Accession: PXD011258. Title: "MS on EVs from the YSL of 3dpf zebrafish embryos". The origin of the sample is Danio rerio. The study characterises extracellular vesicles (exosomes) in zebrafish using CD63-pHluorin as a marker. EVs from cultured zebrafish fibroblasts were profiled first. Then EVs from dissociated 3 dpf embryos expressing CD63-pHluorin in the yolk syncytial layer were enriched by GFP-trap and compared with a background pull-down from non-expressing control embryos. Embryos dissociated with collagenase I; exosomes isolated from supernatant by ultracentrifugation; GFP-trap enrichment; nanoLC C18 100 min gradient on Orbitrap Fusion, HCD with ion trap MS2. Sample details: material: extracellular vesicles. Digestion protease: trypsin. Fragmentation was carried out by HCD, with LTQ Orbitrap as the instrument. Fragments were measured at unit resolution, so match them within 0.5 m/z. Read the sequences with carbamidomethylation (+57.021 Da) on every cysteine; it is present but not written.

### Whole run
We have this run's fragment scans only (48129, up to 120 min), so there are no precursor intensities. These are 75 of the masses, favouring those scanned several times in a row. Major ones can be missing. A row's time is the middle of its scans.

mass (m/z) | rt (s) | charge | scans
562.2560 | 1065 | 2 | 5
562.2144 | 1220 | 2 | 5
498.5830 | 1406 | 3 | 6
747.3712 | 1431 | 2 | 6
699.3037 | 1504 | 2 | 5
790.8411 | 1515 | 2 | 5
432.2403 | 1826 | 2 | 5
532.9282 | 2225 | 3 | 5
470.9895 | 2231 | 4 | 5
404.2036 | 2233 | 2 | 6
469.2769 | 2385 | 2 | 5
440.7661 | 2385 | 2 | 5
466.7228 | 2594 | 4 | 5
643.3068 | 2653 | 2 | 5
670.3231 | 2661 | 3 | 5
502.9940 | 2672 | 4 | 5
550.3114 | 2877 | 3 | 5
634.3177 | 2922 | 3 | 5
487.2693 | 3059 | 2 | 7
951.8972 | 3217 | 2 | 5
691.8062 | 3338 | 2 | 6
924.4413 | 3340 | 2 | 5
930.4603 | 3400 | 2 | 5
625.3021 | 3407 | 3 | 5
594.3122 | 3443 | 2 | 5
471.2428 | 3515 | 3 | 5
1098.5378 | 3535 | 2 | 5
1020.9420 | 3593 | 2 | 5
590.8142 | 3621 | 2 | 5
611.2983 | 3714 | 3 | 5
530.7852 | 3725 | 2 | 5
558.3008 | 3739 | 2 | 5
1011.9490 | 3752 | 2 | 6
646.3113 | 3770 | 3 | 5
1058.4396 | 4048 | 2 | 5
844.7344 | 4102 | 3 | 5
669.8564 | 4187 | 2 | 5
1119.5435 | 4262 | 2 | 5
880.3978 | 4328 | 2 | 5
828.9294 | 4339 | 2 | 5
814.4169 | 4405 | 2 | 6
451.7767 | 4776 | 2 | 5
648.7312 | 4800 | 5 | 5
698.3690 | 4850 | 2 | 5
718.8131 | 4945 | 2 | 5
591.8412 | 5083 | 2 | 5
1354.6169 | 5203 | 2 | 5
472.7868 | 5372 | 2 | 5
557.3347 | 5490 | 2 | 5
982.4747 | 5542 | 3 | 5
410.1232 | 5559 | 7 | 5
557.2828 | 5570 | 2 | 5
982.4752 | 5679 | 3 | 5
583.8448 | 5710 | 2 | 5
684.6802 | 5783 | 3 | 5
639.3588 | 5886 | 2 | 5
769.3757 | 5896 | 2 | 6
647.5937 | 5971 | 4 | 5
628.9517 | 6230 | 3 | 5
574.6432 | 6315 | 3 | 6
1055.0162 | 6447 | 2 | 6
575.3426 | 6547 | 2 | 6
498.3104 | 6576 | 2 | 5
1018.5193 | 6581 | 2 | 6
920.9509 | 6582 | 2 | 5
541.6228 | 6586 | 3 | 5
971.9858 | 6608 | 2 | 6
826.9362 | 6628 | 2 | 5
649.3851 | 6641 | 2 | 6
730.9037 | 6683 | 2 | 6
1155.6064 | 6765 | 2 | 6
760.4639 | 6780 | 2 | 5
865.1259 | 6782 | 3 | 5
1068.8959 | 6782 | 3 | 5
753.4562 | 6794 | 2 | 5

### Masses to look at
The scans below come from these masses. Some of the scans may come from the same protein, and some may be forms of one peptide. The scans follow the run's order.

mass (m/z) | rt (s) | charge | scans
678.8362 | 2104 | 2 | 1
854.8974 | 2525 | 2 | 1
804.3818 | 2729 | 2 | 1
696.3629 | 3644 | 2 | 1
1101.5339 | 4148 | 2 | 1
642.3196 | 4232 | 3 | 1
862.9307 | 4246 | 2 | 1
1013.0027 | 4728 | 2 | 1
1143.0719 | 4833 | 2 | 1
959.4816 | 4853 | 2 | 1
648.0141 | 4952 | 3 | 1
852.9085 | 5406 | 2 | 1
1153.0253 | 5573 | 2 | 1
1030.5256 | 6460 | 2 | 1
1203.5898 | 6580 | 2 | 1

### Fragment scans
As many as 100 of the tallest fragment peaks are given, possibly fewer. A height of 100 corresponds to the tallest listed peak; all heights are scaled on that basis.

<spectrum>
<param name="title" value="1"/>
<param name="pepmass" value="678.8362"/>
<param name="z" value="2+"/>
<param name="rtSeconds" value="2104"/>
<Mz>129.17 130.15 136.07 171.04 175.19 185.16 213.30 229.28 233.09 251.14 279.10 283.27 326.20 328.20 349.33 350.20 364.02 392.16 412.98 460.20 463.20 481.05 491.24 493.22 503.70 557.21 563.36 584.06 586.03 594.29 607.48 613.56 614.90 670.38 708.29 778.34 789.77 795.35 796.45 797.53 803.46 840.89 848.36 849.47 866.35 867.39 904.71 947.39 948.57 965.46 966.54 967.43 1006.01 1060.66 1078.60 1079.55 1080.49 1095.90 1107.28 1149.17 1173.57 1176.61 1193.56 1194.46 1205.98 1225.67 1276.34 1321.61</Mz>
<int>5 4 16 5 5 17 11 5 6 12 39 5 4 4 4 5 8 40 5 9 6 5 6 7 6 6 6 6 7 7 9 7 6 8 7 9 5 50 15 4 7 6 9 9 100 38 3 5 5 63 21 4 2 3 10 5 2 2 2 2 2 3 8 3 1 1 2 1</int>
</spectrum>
Assignments: 349.33 = y3 +TTK | 493.22 = y5 +SG | 594.29 = y6 +T | 708.29 = y7 +N | 795.35 = y8 +S | 866.35 = y9 +A | 965.46 = y10 +V | 1078.60 = y11 +I | 1193.56 = y12 +D | 279.10 = b2 +YD | 392.16 = b3 +I | 491.24 = b4 +V | 129.17 = y1-18 | 778.34 = y8-17 | 848.36 = y9-18 | 947.39 = y10-18 | 1060.66 = y11-18 | 1176.61 = y12-17 | 251.14 = a2 | 364.02 = a3 | 463.20 = a4 | 796.45 = y8 isotope | 867.39 = y9 isotope | 966.54 = y10 isotope | 1079.55 = y11 isotope | 1194.46 = y12 isotope
Leading candidate: YDIVASNTSGTTK (99%)

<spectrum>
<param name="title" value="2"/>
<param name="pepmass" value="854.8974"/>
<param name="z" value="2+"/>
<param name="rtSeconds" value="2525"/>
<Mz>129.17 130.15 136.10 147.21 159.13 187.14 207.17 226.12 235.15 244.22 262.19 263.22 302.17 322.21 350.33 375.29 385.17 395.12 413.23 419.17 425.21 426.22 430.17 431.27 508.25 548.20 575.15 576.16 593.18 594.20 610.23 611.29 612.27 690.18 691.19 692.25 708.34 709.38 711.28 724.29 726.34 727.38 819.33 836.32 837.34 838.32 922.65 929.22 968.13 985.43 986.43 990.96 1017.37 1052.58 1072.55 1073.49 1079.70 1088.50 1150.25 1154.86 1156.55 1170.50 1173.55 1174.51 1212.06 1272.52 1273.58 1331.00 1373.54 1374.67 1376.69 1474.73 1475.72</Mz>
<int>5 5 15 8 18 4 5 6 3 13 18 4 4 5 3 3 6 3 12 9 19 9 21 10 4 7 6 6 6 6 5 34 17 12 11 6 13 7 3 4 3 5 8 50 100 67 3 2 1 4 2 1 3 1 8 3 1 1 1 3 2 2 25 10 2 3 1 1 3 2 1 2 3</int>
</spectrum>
Assignments: 147.21 = y1 +K | 610.23 = y5 | 711.28 = y6 +T | 985.43 = y8 +NC | 1072.55 = y9 +S | 1173.55 = y10 +T | 1272.52 = y11 +V | 1373.54 = y12 +T | 1474.73 = y13 +T | 819.33 = y14(2+) +Y | 235.15 = b2 +AY | 724.29 = b7 | 129.17 = y1-18 | 130.15 = y1-17 | 593.18 = y5-17 | 1156.55 = y10-17 | 419.17 = b4-18 | 207.17 = a2 | 508.25 = a5 | 136.10 = imm. Y | 986.43 = y8 isotope | 1073.49 = y9 isotope | 1174.51 = y10 isotope | 1273.58 = y11 isotope | 1374.67 = y12 isotope
Leading candidate: AYTTVTSNCTQTSFK (99%)

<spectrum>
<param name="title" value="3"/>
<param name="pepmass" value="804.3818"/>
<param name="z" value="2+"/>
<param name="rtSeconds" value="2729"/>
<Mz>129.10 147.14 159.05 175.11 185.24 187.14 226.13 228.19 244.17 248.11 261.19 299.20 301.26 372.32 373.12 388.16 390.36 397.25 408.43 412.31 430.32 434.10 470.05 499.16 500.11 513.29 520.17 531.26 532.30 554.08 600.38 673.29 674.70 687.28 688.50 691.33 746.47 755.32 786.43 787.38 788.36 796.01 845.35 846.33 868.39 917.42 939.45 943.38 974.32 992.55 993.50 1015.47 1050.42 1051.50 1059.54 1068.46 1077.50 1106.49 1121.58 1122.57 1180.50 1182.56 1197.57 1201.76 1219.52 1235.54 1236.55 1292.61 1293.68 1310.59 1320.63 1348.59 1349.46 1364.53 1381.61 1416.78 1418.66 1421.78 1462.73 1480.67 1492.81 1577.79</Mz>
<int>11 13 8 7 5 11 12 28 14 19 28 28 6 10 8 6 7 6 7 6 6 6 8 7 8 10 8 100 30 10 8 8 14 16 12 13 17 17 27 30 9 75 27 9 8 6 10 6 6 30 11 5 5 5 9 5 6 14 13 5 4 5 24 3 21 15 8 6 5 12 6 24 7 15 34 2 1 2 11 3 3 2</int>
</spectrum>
Assignments: 147.14 = y1 +K | 248.11 = y2 +T | 434.10 = y4 +AD | 531.26 = y5 +P | 687.28 = y7 +GV | 788.36 = y8 +T | 845.35 = y9 +G | 992.55 = y10 +F | 1121.58 = y11 +E | 1235.54 = y12 +N | 1364.53 = y13 +E | 755.32 = y15(2+) +SG | 187.14 = b2 +VS | 244.17 = b3 +G | 373.12 = b4 +E | 1077.50 = b11 | 129.10 = y1-18 | 513.29 = y5-18 | 226.13 = b3-18 | 470.05 = b5-17 | 159.05 = a2 | 532.30 = y5 isotope | 846.33 = y9 isotope | 993.50 = y10 isotope | 1122.57 = y11 isotope | 1236.55 = y12 isotope
Leading candidate: VSGENEFGTGVPADTK (99%)

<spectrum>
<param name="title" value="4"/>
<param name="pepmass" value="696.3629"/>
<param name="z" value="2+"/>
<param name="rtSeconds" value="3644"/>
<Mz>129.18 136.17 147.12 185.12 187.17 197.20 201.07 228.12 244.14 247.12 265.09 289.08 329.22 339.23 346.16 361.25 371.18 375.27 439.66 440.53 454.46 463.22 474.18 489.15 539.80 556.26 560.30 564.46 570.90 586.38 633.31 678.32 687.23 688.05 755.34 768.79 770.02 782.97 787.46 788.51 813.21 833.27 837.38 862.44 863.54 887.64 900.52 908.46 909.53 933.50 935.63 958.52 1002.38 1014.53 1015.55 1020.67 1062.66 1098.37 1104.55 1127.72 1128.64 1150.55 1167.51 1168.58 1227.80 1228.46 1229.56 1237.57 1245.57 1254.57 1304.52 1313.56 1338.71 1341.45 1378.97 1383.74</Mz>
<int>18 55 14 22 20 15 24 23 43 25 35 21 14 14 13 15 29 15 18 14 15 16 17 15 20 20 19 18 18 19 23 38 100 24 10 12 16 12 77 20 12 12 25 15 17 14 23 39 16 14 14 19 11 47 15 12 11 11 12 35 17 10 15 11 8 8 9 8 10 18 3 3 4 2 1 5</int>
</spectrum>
Assignments: 147.12 = y1 +K | 244.14 = y2 +P | 586.38 = y6 | 787.46 = y8 +SN | 900.52 = y9 +I | 1014.53 = y10 +N | 1127.72 = y11 +I | 564.46 = y11(2+) | 265.09 = b2 +YT | 863.54 = b8 | 1245.57 = b12 | 129.18 = y1-18 | 247.12 = b2-18 | 474.18 = b4-18 | 1227.80 = b12-18 | 1228.46 = b12-17 | 687.23 = precursor-18(2+) | 788.51 = y8 isotope | 1015.55 = y10 isotope | 1128.64 = y11 isotope
Leading candidate: YTINISNGVGEPK (95%)

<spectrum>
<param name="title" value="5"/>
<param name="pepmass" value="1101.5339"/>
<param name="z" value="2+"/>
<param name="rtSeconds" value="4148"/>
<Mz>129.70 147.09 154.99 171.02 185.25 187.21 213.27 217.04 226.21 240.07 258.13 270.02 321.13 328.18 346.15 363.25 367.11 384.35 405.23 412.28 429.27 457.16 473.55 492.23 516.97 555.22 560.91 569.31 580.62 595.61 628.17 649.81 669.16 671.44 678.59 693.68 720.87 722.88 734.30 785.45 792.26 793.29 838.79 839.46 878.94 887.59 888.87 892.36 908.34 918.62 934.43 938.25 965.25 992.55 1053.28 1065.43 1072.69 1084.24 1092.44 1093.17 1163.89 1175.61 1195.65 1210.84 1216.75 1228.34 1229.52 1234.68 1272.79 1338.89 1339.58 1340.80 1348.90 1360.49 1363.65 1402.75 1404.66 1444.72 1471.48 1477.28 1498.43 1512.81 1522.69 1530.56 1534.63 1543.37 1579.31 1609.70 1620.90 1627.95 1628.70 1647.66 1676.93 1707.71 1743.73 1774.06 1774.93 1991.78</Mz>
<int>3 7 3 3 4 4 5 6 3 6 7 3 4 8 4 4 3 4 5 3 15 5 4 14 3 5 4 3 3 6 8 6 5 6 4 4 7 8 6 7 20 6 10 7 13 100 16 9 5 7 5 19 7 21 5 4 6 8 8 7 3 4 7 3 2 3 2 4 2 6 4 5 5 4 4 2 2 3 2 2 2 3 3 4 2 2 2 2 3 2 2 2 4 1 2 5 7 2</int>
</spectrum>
Assignments: 147.09 = y1 +K | 405.23 = y3 +EE | 492.23 = y4 +S | 792.26 = y7 +SNV | 992.55 = y9 +TV | 1234.68 = y11 +EI | 1522.69 = y13 +CQ | 1676.93 = y15 +GP | 838.79 = y15(2+) | 887.59 = y16(2+) +P | 938.25 = y17(2+) +T | 213.27 = b2 +VL | 328.18 = b3 +D | 429.27 = b4 +T | 258.13 = y2-18 | 185.25 = a2 | 555.22 = a6 | 793.29 = y7 isotope
Leading candidate: VLDTPGPCQEITVSNVSEEK (99%)

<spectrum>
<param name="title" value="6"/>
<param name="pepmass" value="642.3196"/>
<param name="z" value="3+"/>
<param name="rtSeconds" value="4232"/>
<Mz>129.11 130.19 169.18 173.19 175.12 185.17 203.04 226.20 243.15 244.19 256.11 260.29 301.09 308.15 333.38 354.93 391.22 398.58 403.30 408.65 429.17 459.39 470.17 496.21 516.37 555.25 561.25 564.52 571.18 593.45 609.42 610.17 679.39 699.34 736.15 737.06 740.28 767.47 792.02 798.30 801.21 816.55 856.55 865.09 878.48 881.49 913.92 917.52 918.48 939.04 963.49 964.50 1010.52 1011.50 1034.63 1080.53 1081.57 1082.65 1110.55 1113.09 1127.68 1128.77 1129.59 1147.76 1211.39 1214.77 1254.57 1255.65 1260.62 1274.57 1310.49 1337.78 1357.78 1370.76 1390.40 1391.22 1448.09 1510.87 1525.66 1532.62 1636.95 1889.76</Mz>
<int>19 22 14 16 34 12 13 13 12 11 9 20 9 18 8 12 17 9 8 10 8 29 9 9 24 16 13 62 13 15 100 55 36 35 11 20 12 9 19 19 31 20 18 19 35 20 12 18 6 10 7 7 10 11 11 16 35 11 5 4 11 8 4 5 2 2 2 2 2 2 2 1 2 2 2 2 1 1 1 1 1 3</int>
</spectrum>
Assignments: 175.12 = y1 +R | 403.30 = y3 +VE | 516.37 = y4 +I | 679.39 = y5 +Y | 816.55 = y6 +H | 917.52 = y7 +T | 459.39 = y7(2+) | 1127.68 = y9 +PI | 564.52 = y9(2+) | 801.21 = y14(2+) | 865.09 = y15(2+) +Q | 913.92 = y16(2+) +P | 609.42 = y16(3+) | 798.30 = b8 | 555.25 = b11(2+) +PIT | 1110.55 = y9-17 | 792.02 = y14-18(2+) | 308.15 = b3-17 | 169.18 = a2 | 496.21 = b10-18(2+) or b10-17(2+) | 918.48 = y7 isotope | 1128.77 = y9 isotope
Leading candidate: VPQEDGGDPITHYIVER (99%)

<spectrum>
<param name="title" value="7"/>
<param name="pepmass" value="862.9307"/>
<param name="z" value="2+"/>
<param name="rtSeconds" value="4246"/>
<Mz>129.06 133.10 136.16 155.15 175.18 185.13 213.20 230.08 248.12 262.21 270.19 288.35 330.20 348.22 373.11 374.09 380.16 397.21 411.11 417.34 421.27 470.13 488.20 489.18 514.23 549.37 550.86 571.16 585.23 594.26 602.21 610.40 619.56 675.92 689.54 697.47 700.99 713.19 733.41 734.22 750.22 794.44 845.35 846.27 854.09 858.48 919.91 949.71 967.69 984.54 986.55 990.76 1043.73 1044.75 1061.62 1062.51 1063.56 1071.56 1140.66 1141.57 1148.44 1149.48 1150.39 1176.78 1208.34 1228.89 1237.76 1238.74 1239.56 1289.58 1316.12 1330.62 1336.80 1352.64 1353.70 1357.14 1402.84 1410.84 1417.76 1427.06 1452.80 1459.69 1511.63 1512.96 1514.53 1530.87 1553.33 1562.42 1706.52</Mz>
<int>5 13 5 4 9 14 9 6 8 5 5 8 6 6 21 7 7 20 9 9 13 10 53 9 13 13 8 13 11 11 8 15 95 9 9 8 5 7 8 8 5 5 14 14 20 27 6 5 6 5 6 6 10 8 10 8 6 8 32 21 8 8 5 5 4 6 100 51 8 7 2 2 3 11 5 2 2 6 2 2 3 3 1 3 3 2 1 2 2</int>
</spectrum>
Assignments: 248.12 = y2 +TK | 549.37 = y5 +TSI | 858.48 = y8 +PVI | 986.55 = y9 +Q | 1043.73 = y10 +G | 1140.66 = y11 +P | 571.16 = y11(2+) | 1237.76 = y12 +P | 619.56 = y12(2+) | 1352.64 = y13 +D | 213.20 = b2 +DP | 373.11 = b3 +C | 488.20 = b4 +D | 585.23 = b5 +P | 129.06 = y1-18 | 230.08 = y2-18 | 610.40 = y12-18(2+) | 470.13 = b4-18 | 1459.69 = b14-18 | 185.13 = a2 | 854.09 = precursor-18(2+) | 374.09 = b3 isotope | 489.18 = b4 isotope | 1044.75 = y10 isotope | 1141.57 = y11 isotope | 1238.74 = y12 isotope | 1353.70 = y13 isotope
Leading candidate: DPCDPPGQPVITSITK (99%)

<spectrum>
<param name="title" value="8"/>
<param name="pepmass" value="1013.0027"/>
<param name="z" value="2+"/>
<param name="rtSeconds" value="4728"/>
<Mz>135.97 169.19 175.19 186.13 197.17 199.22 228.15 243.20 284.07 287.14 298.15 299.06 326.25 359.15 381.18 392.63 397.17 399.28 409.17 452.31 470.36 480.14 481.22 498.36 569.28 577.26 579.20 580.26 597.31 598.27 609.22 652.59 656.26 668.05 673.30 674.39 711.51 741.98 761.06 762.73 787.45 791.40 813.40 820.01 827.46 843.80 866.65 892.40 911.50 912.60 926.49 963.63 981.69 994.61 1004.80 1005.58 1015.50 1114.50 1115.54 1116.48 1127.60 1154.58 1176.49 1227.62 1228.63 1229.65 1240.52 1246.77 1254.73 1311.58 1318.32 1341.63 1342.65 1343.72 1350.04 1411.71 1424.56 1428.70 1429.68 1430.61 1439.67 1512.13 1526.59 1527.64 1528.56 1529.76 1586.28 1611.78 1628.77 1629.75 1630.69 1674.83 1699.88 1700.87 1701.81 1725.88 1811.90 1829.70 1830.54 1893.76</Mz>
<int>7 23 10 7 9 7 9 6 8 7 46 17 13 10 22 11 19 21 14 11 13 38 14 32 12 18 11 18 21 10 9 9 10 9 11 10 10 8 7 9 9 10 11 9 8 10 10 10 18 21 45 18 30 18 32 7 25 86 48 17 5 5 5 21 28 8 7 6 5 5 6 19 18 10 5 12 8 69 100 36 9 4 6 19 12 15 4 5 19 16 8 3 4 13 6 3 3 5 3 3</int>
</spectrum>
Assignments: 175.19 = y1 +R | 409.17 = y3 +SF | 673.30 = y5 +TY | 1114.50 = y9 | 1227.62 = y10 +L | 1341.63 = y11 +N | 1428.70 = y12 +S | 1527.64 = y13 +V | 1628.77 = y14 +T | 1699.88 = y15 +A | 963.63 = y17(2+) +PE | 197.17 = b2 +VP | 326.25 = b3 +E | 397.17 = b4 +A | 498.36 = b5 +T | 597.31 = b6 +V | 911.50 = b9 +SNL | 1411.71 = y12-17 | 1611.78 = y14-17 | 1811.90 = y16-17 | 480.14 = b5-18 | 579.20 = b6-18 | 580.26 = b6-17 | 169.19 = a2 | 298.15 = a3 | 569.28 = a6 | 656.26 = y5-17 or a7 | 1004.80 = precursor-17(2+) | 135.97 = imm. Y | 481.22 = b5-18 isotope | 598.27 = b6 isotope | 1115.54 = y9 isotope | 1342.65 = y11 isotope | 1528.56 = y13 isotope | 1629.75 = y14 isotope
Leading candidate: VPEATVSNLTPNETYSFR (99%)

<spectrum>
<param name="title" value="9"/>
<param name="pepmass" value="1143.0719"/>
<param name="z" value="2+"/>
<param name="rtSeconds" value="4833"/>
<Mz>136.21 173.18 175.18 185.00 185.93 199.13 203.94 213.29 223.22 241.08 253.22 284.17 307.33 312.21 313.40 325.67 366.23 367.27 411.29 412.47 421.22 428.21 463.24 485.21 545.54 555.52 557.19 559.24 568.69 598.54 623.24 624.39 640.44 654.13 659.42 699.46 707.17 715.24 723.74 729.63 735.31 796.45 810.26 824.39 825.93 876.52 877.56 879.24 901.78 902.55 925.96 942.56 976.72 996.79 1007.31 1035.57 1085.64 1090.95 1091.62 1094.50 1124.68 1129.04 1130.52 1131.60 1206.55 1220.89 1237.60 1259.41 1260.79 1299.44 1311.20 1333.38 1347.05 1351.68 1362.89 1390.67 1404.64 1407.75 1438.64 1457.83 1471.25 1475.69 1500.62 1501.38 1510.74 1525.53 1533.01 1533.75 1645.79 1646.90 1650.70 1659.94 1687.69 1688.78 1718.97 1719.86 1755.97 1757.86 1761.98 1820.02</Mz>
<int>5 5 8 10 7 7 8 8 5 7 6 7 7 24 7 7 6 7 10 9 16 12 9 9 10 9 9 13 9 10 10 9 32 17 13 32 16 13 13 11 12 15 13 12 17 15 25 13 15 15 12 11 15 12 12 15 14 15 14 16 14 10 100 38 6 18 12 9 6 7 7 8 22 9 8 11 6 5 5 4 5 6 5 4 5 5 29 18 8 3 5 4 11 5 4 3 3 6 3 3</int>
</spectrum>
Assignments: 307.33 = y2 +CK | 976.72 = y9 | 1130.52 = y11 +PG | 1475.69 = y14 +ESE | 1533.01 = y15 +G | 1645.79 = y16 +I | 213.29 = b2 +VI | 312.21 = b3 +V | 411.29 = b4 +V | 640.44 = b6 +ND | 1457.83 = y14-18 | 729.63 = y14-18(2+) | 1131.60 = y11 isotope | 1646.90 = y16 isotope
Leading candidate: VIVVNDIGESEPGPASDSVICK (99%)

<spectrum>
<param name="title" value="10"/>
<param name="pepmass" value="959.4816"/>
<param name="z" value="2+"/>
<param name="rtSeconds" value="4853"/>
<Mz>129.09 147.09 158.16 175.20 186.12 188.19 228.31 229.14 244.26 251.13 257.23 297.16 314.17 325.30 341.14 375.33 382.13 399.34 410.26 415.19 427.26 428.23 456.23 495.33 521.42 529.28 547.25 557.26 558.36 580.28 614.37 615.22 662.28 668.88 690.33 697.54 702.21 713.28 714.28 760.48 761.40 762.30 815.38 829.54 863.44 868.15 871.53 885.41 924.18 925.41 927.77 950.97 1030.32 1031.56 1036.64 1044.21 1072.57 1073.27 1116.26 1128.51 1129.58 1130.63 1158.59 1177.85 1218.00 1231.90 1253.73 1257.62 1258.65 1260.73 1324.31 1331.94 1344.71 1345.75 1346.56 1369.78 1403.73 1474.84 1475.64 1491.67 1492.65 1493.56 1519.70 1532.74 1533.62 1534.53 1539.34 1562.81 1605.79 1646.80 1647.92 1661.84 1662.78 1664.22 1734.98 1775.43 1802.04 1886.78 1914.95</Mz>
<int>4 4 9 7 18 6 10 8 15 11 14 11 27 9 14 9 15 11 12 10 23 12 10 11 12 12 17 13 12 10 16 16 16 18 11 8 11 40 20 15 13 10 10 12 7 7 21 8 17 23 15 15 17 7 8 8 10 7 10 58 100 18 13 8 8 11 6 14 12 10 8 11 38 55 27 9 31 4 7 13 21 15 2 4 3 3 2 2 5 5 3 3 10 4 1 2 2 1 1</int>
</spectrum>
Assignments: 147.09 = y1 +K | 614.37 = y6 | 829.54 = y8 +NT | 1128.51 = y11 +PSD | 1257.62 = y12 +E | 1344.71 = y13 +S | 1491.67 = y14 +F | 1661.84 = y16 +GL | 186.12 = b2 +NA | 257.23 = b3 +A | 314.17 = b4 +G | 427.26 = b5 +L | 129.09 = y1-18 | 697.54 = y7-18 | 1474.84 = y14-17 | 297.16 = b4-17 | 410.26 = b5-17 | 557.26 = b6-17 | 1072.57 = b11-17 | 158.16 = a2 | 399.34 = a5 | 1258.65 = y12 isotope
Leading candidate: NAAGLFSEPSDNTGPITVK (99%)

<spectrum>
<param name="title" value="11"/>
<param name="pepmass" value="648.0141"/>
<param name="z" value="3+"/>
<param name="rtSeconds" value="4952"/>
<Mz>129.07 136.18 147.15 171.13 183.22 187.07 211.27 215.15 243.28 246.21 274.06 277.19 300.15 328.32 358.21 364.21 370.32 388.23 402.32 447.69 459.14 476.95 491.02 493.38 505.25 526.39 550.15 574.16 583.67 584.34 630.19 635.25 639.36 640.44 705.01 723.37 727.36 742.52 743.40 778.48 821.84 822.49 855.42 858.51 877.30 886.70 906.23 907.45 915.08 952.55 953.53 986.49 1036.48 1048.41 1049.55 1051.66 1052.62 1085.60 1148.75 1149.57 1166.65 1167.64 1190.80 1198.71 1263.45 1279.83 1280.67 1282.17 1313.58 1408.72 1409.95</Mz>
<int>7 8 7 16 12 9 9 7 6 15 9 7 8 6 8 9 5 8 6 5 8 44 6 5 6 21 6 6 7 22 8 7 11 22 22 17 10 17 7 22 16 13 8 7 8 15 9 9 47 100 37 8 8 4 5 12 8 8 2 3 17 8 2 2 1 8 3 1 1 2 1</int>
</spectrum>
Assignments: 147.15 = y1 +K | 742.52 = y7 | 855.42 = y8 +I | 952.55 = y9 +P | 476.95 = y9(2+) | 1051.66 = y10 +V | 526.39 = y10(2+) | 1166.65 = y11 +D | 1279.83 = y12 +I | 640.44 = y12(2+) | 1408.72 = y13 +E | 705.01 = y13(2+) | 778.48 = y14(2+) +F | 821.84 = y15(2+) +S | 886.70 = y16(2+) +E | 915.08 = y17(2+) +G | 171.13 = b2 +IG | 300.15 = b3 +E | 129.07 = y1-18 | 1148.75 = y11-18 | 906.23 = y17-18(2+) | 743.40 = y7 isotope | 953.53 = y9 isotope | 1052.62 = y10 isotope | 1167.64 = y11 isotope | 1280.67 = y12 isotope
Leading candidate: IGESFEIDVPISGRPTPK (99%)

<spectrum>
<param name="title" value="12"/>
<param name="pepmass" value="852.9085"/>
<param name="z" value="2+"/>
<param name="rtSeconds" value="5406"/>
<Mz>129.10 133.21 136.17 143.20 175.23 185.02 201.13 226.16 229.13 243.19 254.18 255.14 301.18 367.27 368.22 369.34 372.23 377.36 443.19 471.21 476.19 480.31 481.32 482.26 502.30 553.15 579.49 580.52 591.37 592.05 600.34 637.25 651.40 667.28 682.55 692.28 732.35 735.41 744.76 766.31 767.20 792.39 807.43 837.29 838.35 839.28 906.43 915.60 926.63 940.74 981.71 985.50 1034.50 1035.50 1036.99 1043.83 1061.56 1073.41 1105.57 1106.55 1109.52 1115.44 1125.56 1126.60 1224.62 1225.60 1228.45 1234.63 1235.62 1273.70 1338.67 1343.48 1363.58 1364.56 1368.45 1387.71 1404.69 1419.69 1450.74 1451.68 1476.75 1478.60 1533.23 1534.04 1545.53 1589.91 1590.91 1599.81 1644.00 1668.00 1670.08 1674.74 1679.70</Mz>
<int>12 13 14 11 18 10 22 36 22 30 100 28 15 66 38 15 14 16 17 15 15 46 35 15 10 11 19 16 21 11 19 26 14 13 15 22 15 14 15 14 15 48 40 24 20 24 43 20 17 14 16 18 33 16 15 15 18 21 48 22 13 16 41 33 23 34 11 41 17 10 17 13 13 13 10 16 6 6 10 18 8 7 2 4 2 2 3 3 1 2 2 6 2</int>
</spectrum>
Assignments: 175.23 = y1 +R | 476.19 = y4 +VAM | 591.37 = y5 +D | 692.28 = y6 +T | 807.43 = y7 +D | 906.43 = y8 +V | 1034.50 = y9 +Q | 1105.57 = y10 +A | 1234.63 = y11 +E | 1363.58 = y12 +E | 682.55 = y12(2+) | 1476.75 = y13 +L | 229.13 = b2 +DI | 471.21 = b4 +LE | 600.34 = b5 +E | 201.13 = a2 | 443.19 = a4 | 985.50 = a9 | 1035.50 = y9 isotope | 1106.55 = y10 isotope | 1235.62 = y11 isotope | 1364.56 = y12 isotope
Leading candidate: DILEEAQVDTDVAMR (99%)

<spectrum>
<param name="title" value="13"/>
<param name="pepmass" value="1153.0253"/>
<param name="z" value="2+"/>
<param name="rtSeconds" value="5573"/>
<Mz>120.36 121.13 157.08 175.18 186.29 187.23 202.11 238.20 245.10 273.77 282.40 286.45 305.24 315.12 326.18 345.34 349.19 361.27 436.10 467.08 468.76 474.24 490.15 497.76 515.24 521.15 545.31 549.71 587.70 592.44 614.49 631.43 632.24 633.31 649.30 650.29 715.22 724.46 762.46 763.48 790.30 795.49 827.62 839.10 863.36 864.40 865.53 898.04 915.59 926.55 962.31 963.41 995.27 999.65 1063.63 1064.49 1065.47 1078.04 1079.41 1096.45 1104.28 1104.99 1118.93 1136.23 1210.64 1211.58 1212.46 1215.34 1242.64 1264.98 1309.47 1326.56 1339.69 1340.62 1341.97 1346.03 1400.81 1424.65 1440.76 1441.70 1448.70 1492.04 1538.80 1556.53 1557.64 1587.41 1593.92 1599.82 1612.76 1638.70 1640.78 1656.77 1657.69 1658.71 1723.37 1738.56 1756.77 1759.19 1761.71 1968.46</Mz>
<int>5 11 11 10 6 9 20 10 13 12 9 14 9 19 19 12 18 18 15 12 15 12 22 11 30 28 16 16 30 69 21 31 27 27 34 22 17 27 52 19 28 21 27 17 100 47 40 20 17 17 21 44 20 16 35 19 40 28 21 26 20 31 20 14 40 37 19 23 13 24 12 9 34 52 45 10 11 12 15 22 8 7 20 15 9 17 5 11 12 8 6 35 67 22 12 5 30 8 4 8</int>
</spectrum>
Assignments: 175.18 = y1 +R | 361.27 = y3 +GE | 521.15 = y4 +C | 592.44 = y5 +A | 762.46 = y7 +GL | 863.36 = y8 +T | 962.31 = y9 +V | 1063.63 = y10 +T | 1210.64 = y11 +F | 1339.69 = y12 +E | 1440.76 = y13 +T | 1656.77 = y15 +TD | 202.11 = b2 +SN | 349.19 = b3 +F | 436.10 = b4 +S | 649.30 = b6 +NV | 1242.64 = b11 | 157.08 = y1-18 | 1538.80 = y14-17 | 1638.70 = y15-18 | 631.43 = b6-18 | 1326.56 = b12-17 | 1424.65 = b13-18 | 120.36 = imm. F | 763.48 = y7 isotope | 864.40 = y8 isotope | 1064.49 = y10 isotope | 1211.58 = y11 isotope
Leading candidate: SNFSNVTDTEFTVTGLACGER (99%)

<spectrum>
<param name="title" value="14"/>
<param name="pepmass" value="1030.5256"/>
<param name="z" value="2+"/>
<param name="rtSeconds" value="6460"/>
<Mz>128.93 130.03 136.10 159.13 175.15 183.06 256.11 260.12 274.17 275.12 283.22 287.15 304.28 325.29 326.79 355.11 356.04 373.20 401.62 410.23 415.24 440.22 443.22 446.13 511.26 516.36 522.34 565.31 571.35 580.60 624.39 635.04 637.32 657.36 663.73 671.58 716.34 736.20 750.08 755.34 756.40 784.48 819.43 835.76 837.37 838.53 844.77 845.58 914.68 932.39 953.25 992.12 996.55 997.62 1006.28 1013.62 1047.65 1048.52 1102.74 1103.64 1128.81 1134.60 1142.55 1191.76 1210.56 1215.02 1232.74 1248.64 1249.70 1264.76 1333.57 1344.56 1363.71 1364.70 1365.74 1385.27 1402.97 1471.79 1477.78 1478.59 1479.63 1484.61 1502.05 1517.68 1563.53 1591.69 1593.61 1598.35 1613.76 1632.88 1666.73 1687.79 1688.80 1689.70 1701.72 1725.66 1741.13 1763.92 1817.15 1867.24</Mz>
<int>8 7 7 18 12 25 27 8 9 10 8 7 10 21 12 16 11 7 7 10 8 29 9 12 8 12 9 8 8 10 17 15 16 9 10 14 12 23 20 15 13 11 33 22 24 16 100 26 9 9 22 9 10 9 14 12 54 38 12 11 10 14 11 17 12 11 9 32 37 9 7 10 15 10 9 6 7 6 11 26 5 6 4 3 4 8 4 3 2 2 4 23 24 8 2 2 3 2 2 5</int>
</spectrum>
Assignments: 175.15 = y1 +R | 304.28 = y2 +E | 516.36 = y4 +IV | 736.20 = y6 +GY | 837.37 = y7 +T | 1047.65 = y9 +PI | 1134.60 = y10 +S | 1191.76 = y11 +G | 1248.64 = y12 +G | 1363.71 = y13 +D | 1477.78 = y14 +N | 1687.79 = y16 +PL | 844.77 = y16(2+) | 274.17 = b2 +WS | 373.20 = b3 +V | 1013.62 = b10 | 287.15 = y2-17 | 819.43 = y7-18 | 932.39 = y8-18 | 256.11 = b2-18 | 355.11 = b3-18 | 565.31 = b5-18 | 996.55 = b10-17 | 784.48 = a7 | 136.10 = imm. Y | 838.53 = y7 isotope | 1048.52 = y9 isotope | 1364.70 = y13 isotope | 1688.80 = y16 isotope
Leading candidate: WSVPLNDGGSPITGYIVER (99%)

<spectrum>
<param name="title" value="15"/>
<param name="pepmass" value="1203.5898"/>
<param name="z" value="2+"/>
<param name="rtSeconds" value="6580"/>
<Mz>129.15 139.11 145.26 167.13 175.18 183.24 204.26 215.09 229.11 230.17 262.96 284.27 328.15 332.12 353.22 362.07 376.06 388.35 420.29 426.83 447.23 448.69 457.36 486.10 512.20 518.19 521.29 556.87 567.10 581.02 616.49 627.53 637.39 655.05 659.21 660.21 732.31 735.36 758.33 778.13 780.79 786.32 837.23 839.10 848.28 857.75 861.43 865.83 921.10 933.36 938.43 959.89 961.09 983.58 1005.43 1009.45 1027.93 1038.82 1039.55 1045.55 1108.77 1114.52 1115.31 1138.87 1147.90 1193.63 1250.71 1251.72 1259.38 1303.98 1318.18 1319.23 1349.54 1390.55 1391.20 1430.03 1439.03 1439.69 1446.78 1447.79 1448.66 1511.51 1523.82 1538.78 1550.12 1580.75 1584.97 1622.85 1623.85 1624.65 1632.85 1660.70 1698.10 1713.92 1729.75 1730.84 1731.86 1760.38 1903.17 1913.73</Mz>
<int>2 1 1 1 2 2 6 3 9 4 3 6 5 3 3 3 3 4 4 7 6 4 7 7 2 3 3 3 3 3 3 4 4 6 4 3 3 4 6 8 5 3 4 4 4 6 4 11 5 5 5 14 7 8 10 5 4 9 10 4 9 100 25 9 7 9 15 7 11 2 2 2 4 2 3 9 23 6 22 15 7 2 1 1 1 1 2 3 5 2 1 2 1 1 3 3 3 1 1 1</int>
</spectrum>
Assignments: 204.26 = y2 +GK | 420.29 = y4 +SE | 735.36 = y7 +SDI | 983.58 = y9 +TF | 1193.63 = y11 +PI | 1250.71 = y12 +G | 1446.78 = y14 +PV | 1632.85 = y16 +GE | 865.83 = y17(2+) +P | 229.11 = b2 +VE | 328.15 = b3 +V | 129.15 = y1-18 | 457.36 = b4-18 | 1039.55 = b10-18 | 447.23 = a4 | 1730.84 = a17 | 1251.72 = y12 isotope | 1447.79 = y14 isotope
Leading candidate: VEVFDSPGEPVGPITFSDISEGK (99%)

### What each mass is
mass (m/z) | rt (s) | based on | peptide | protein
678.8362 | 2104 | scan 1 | YDIVASNTSGTTK | ttn.1
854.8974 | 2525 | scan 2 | AYTTVTSNCTQTSFK | ttn.1
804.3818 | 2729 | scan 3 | VSGENEFGTGVPADTK | ttn.1
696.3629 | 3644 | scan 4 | YTINISNGVGEPK | ttn.1
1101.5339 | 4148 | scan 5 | VLDTPGPCQEITVSNVSEEK | ttn.1
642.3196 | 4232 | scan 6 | VPQEDGGDPITHYIVER | ttn.1
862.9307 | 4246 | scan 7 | DPCDPPGQPVITSITK | ttn.1
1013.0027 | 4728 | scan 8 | VPEATVSNLTPNETYSFR | ttn.1
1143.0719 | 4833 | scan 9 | VIVVNDIGESEPGPASDSVICK | ttn.1
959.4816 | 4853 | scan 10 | NAAGLFSEPSDNTGPITVK | ttn.1
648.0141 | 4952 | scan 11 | IGESFEIDVPISGRPTPK | ttn.1
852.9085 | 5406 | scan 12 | DILEEAQVDTDVAMR | ttn.1
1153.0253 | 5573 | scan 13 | SNFSNVTDTEFTVTGLACGER | ttn.1
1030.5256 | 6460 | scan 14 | WSVPLNDGGSPITGYIVER | ttn.1
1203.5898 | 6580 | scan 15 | VEVFDSPGEPVGPITFSDISEGK | ttn.1

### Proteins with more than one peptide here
- Scans 1, 2, 3, 4, 5, 6, 7, 8, 9, 10, 11, 12, 13, 14 and 15: 15 peptides of Titin isoform X4 (ttn.1, A0AC58GHI6). These scans cover residues 19553-19567, 19659-19676, 19992-20007, 20072-20090, 20660-20675, 20856-20868, 21573-21587, 21651-21663, 22212-22232, 22354-22376, 22969-22986, 23267-23285, 23445-23464, 23471-23487 and 24710-24731 of its 27519 residues.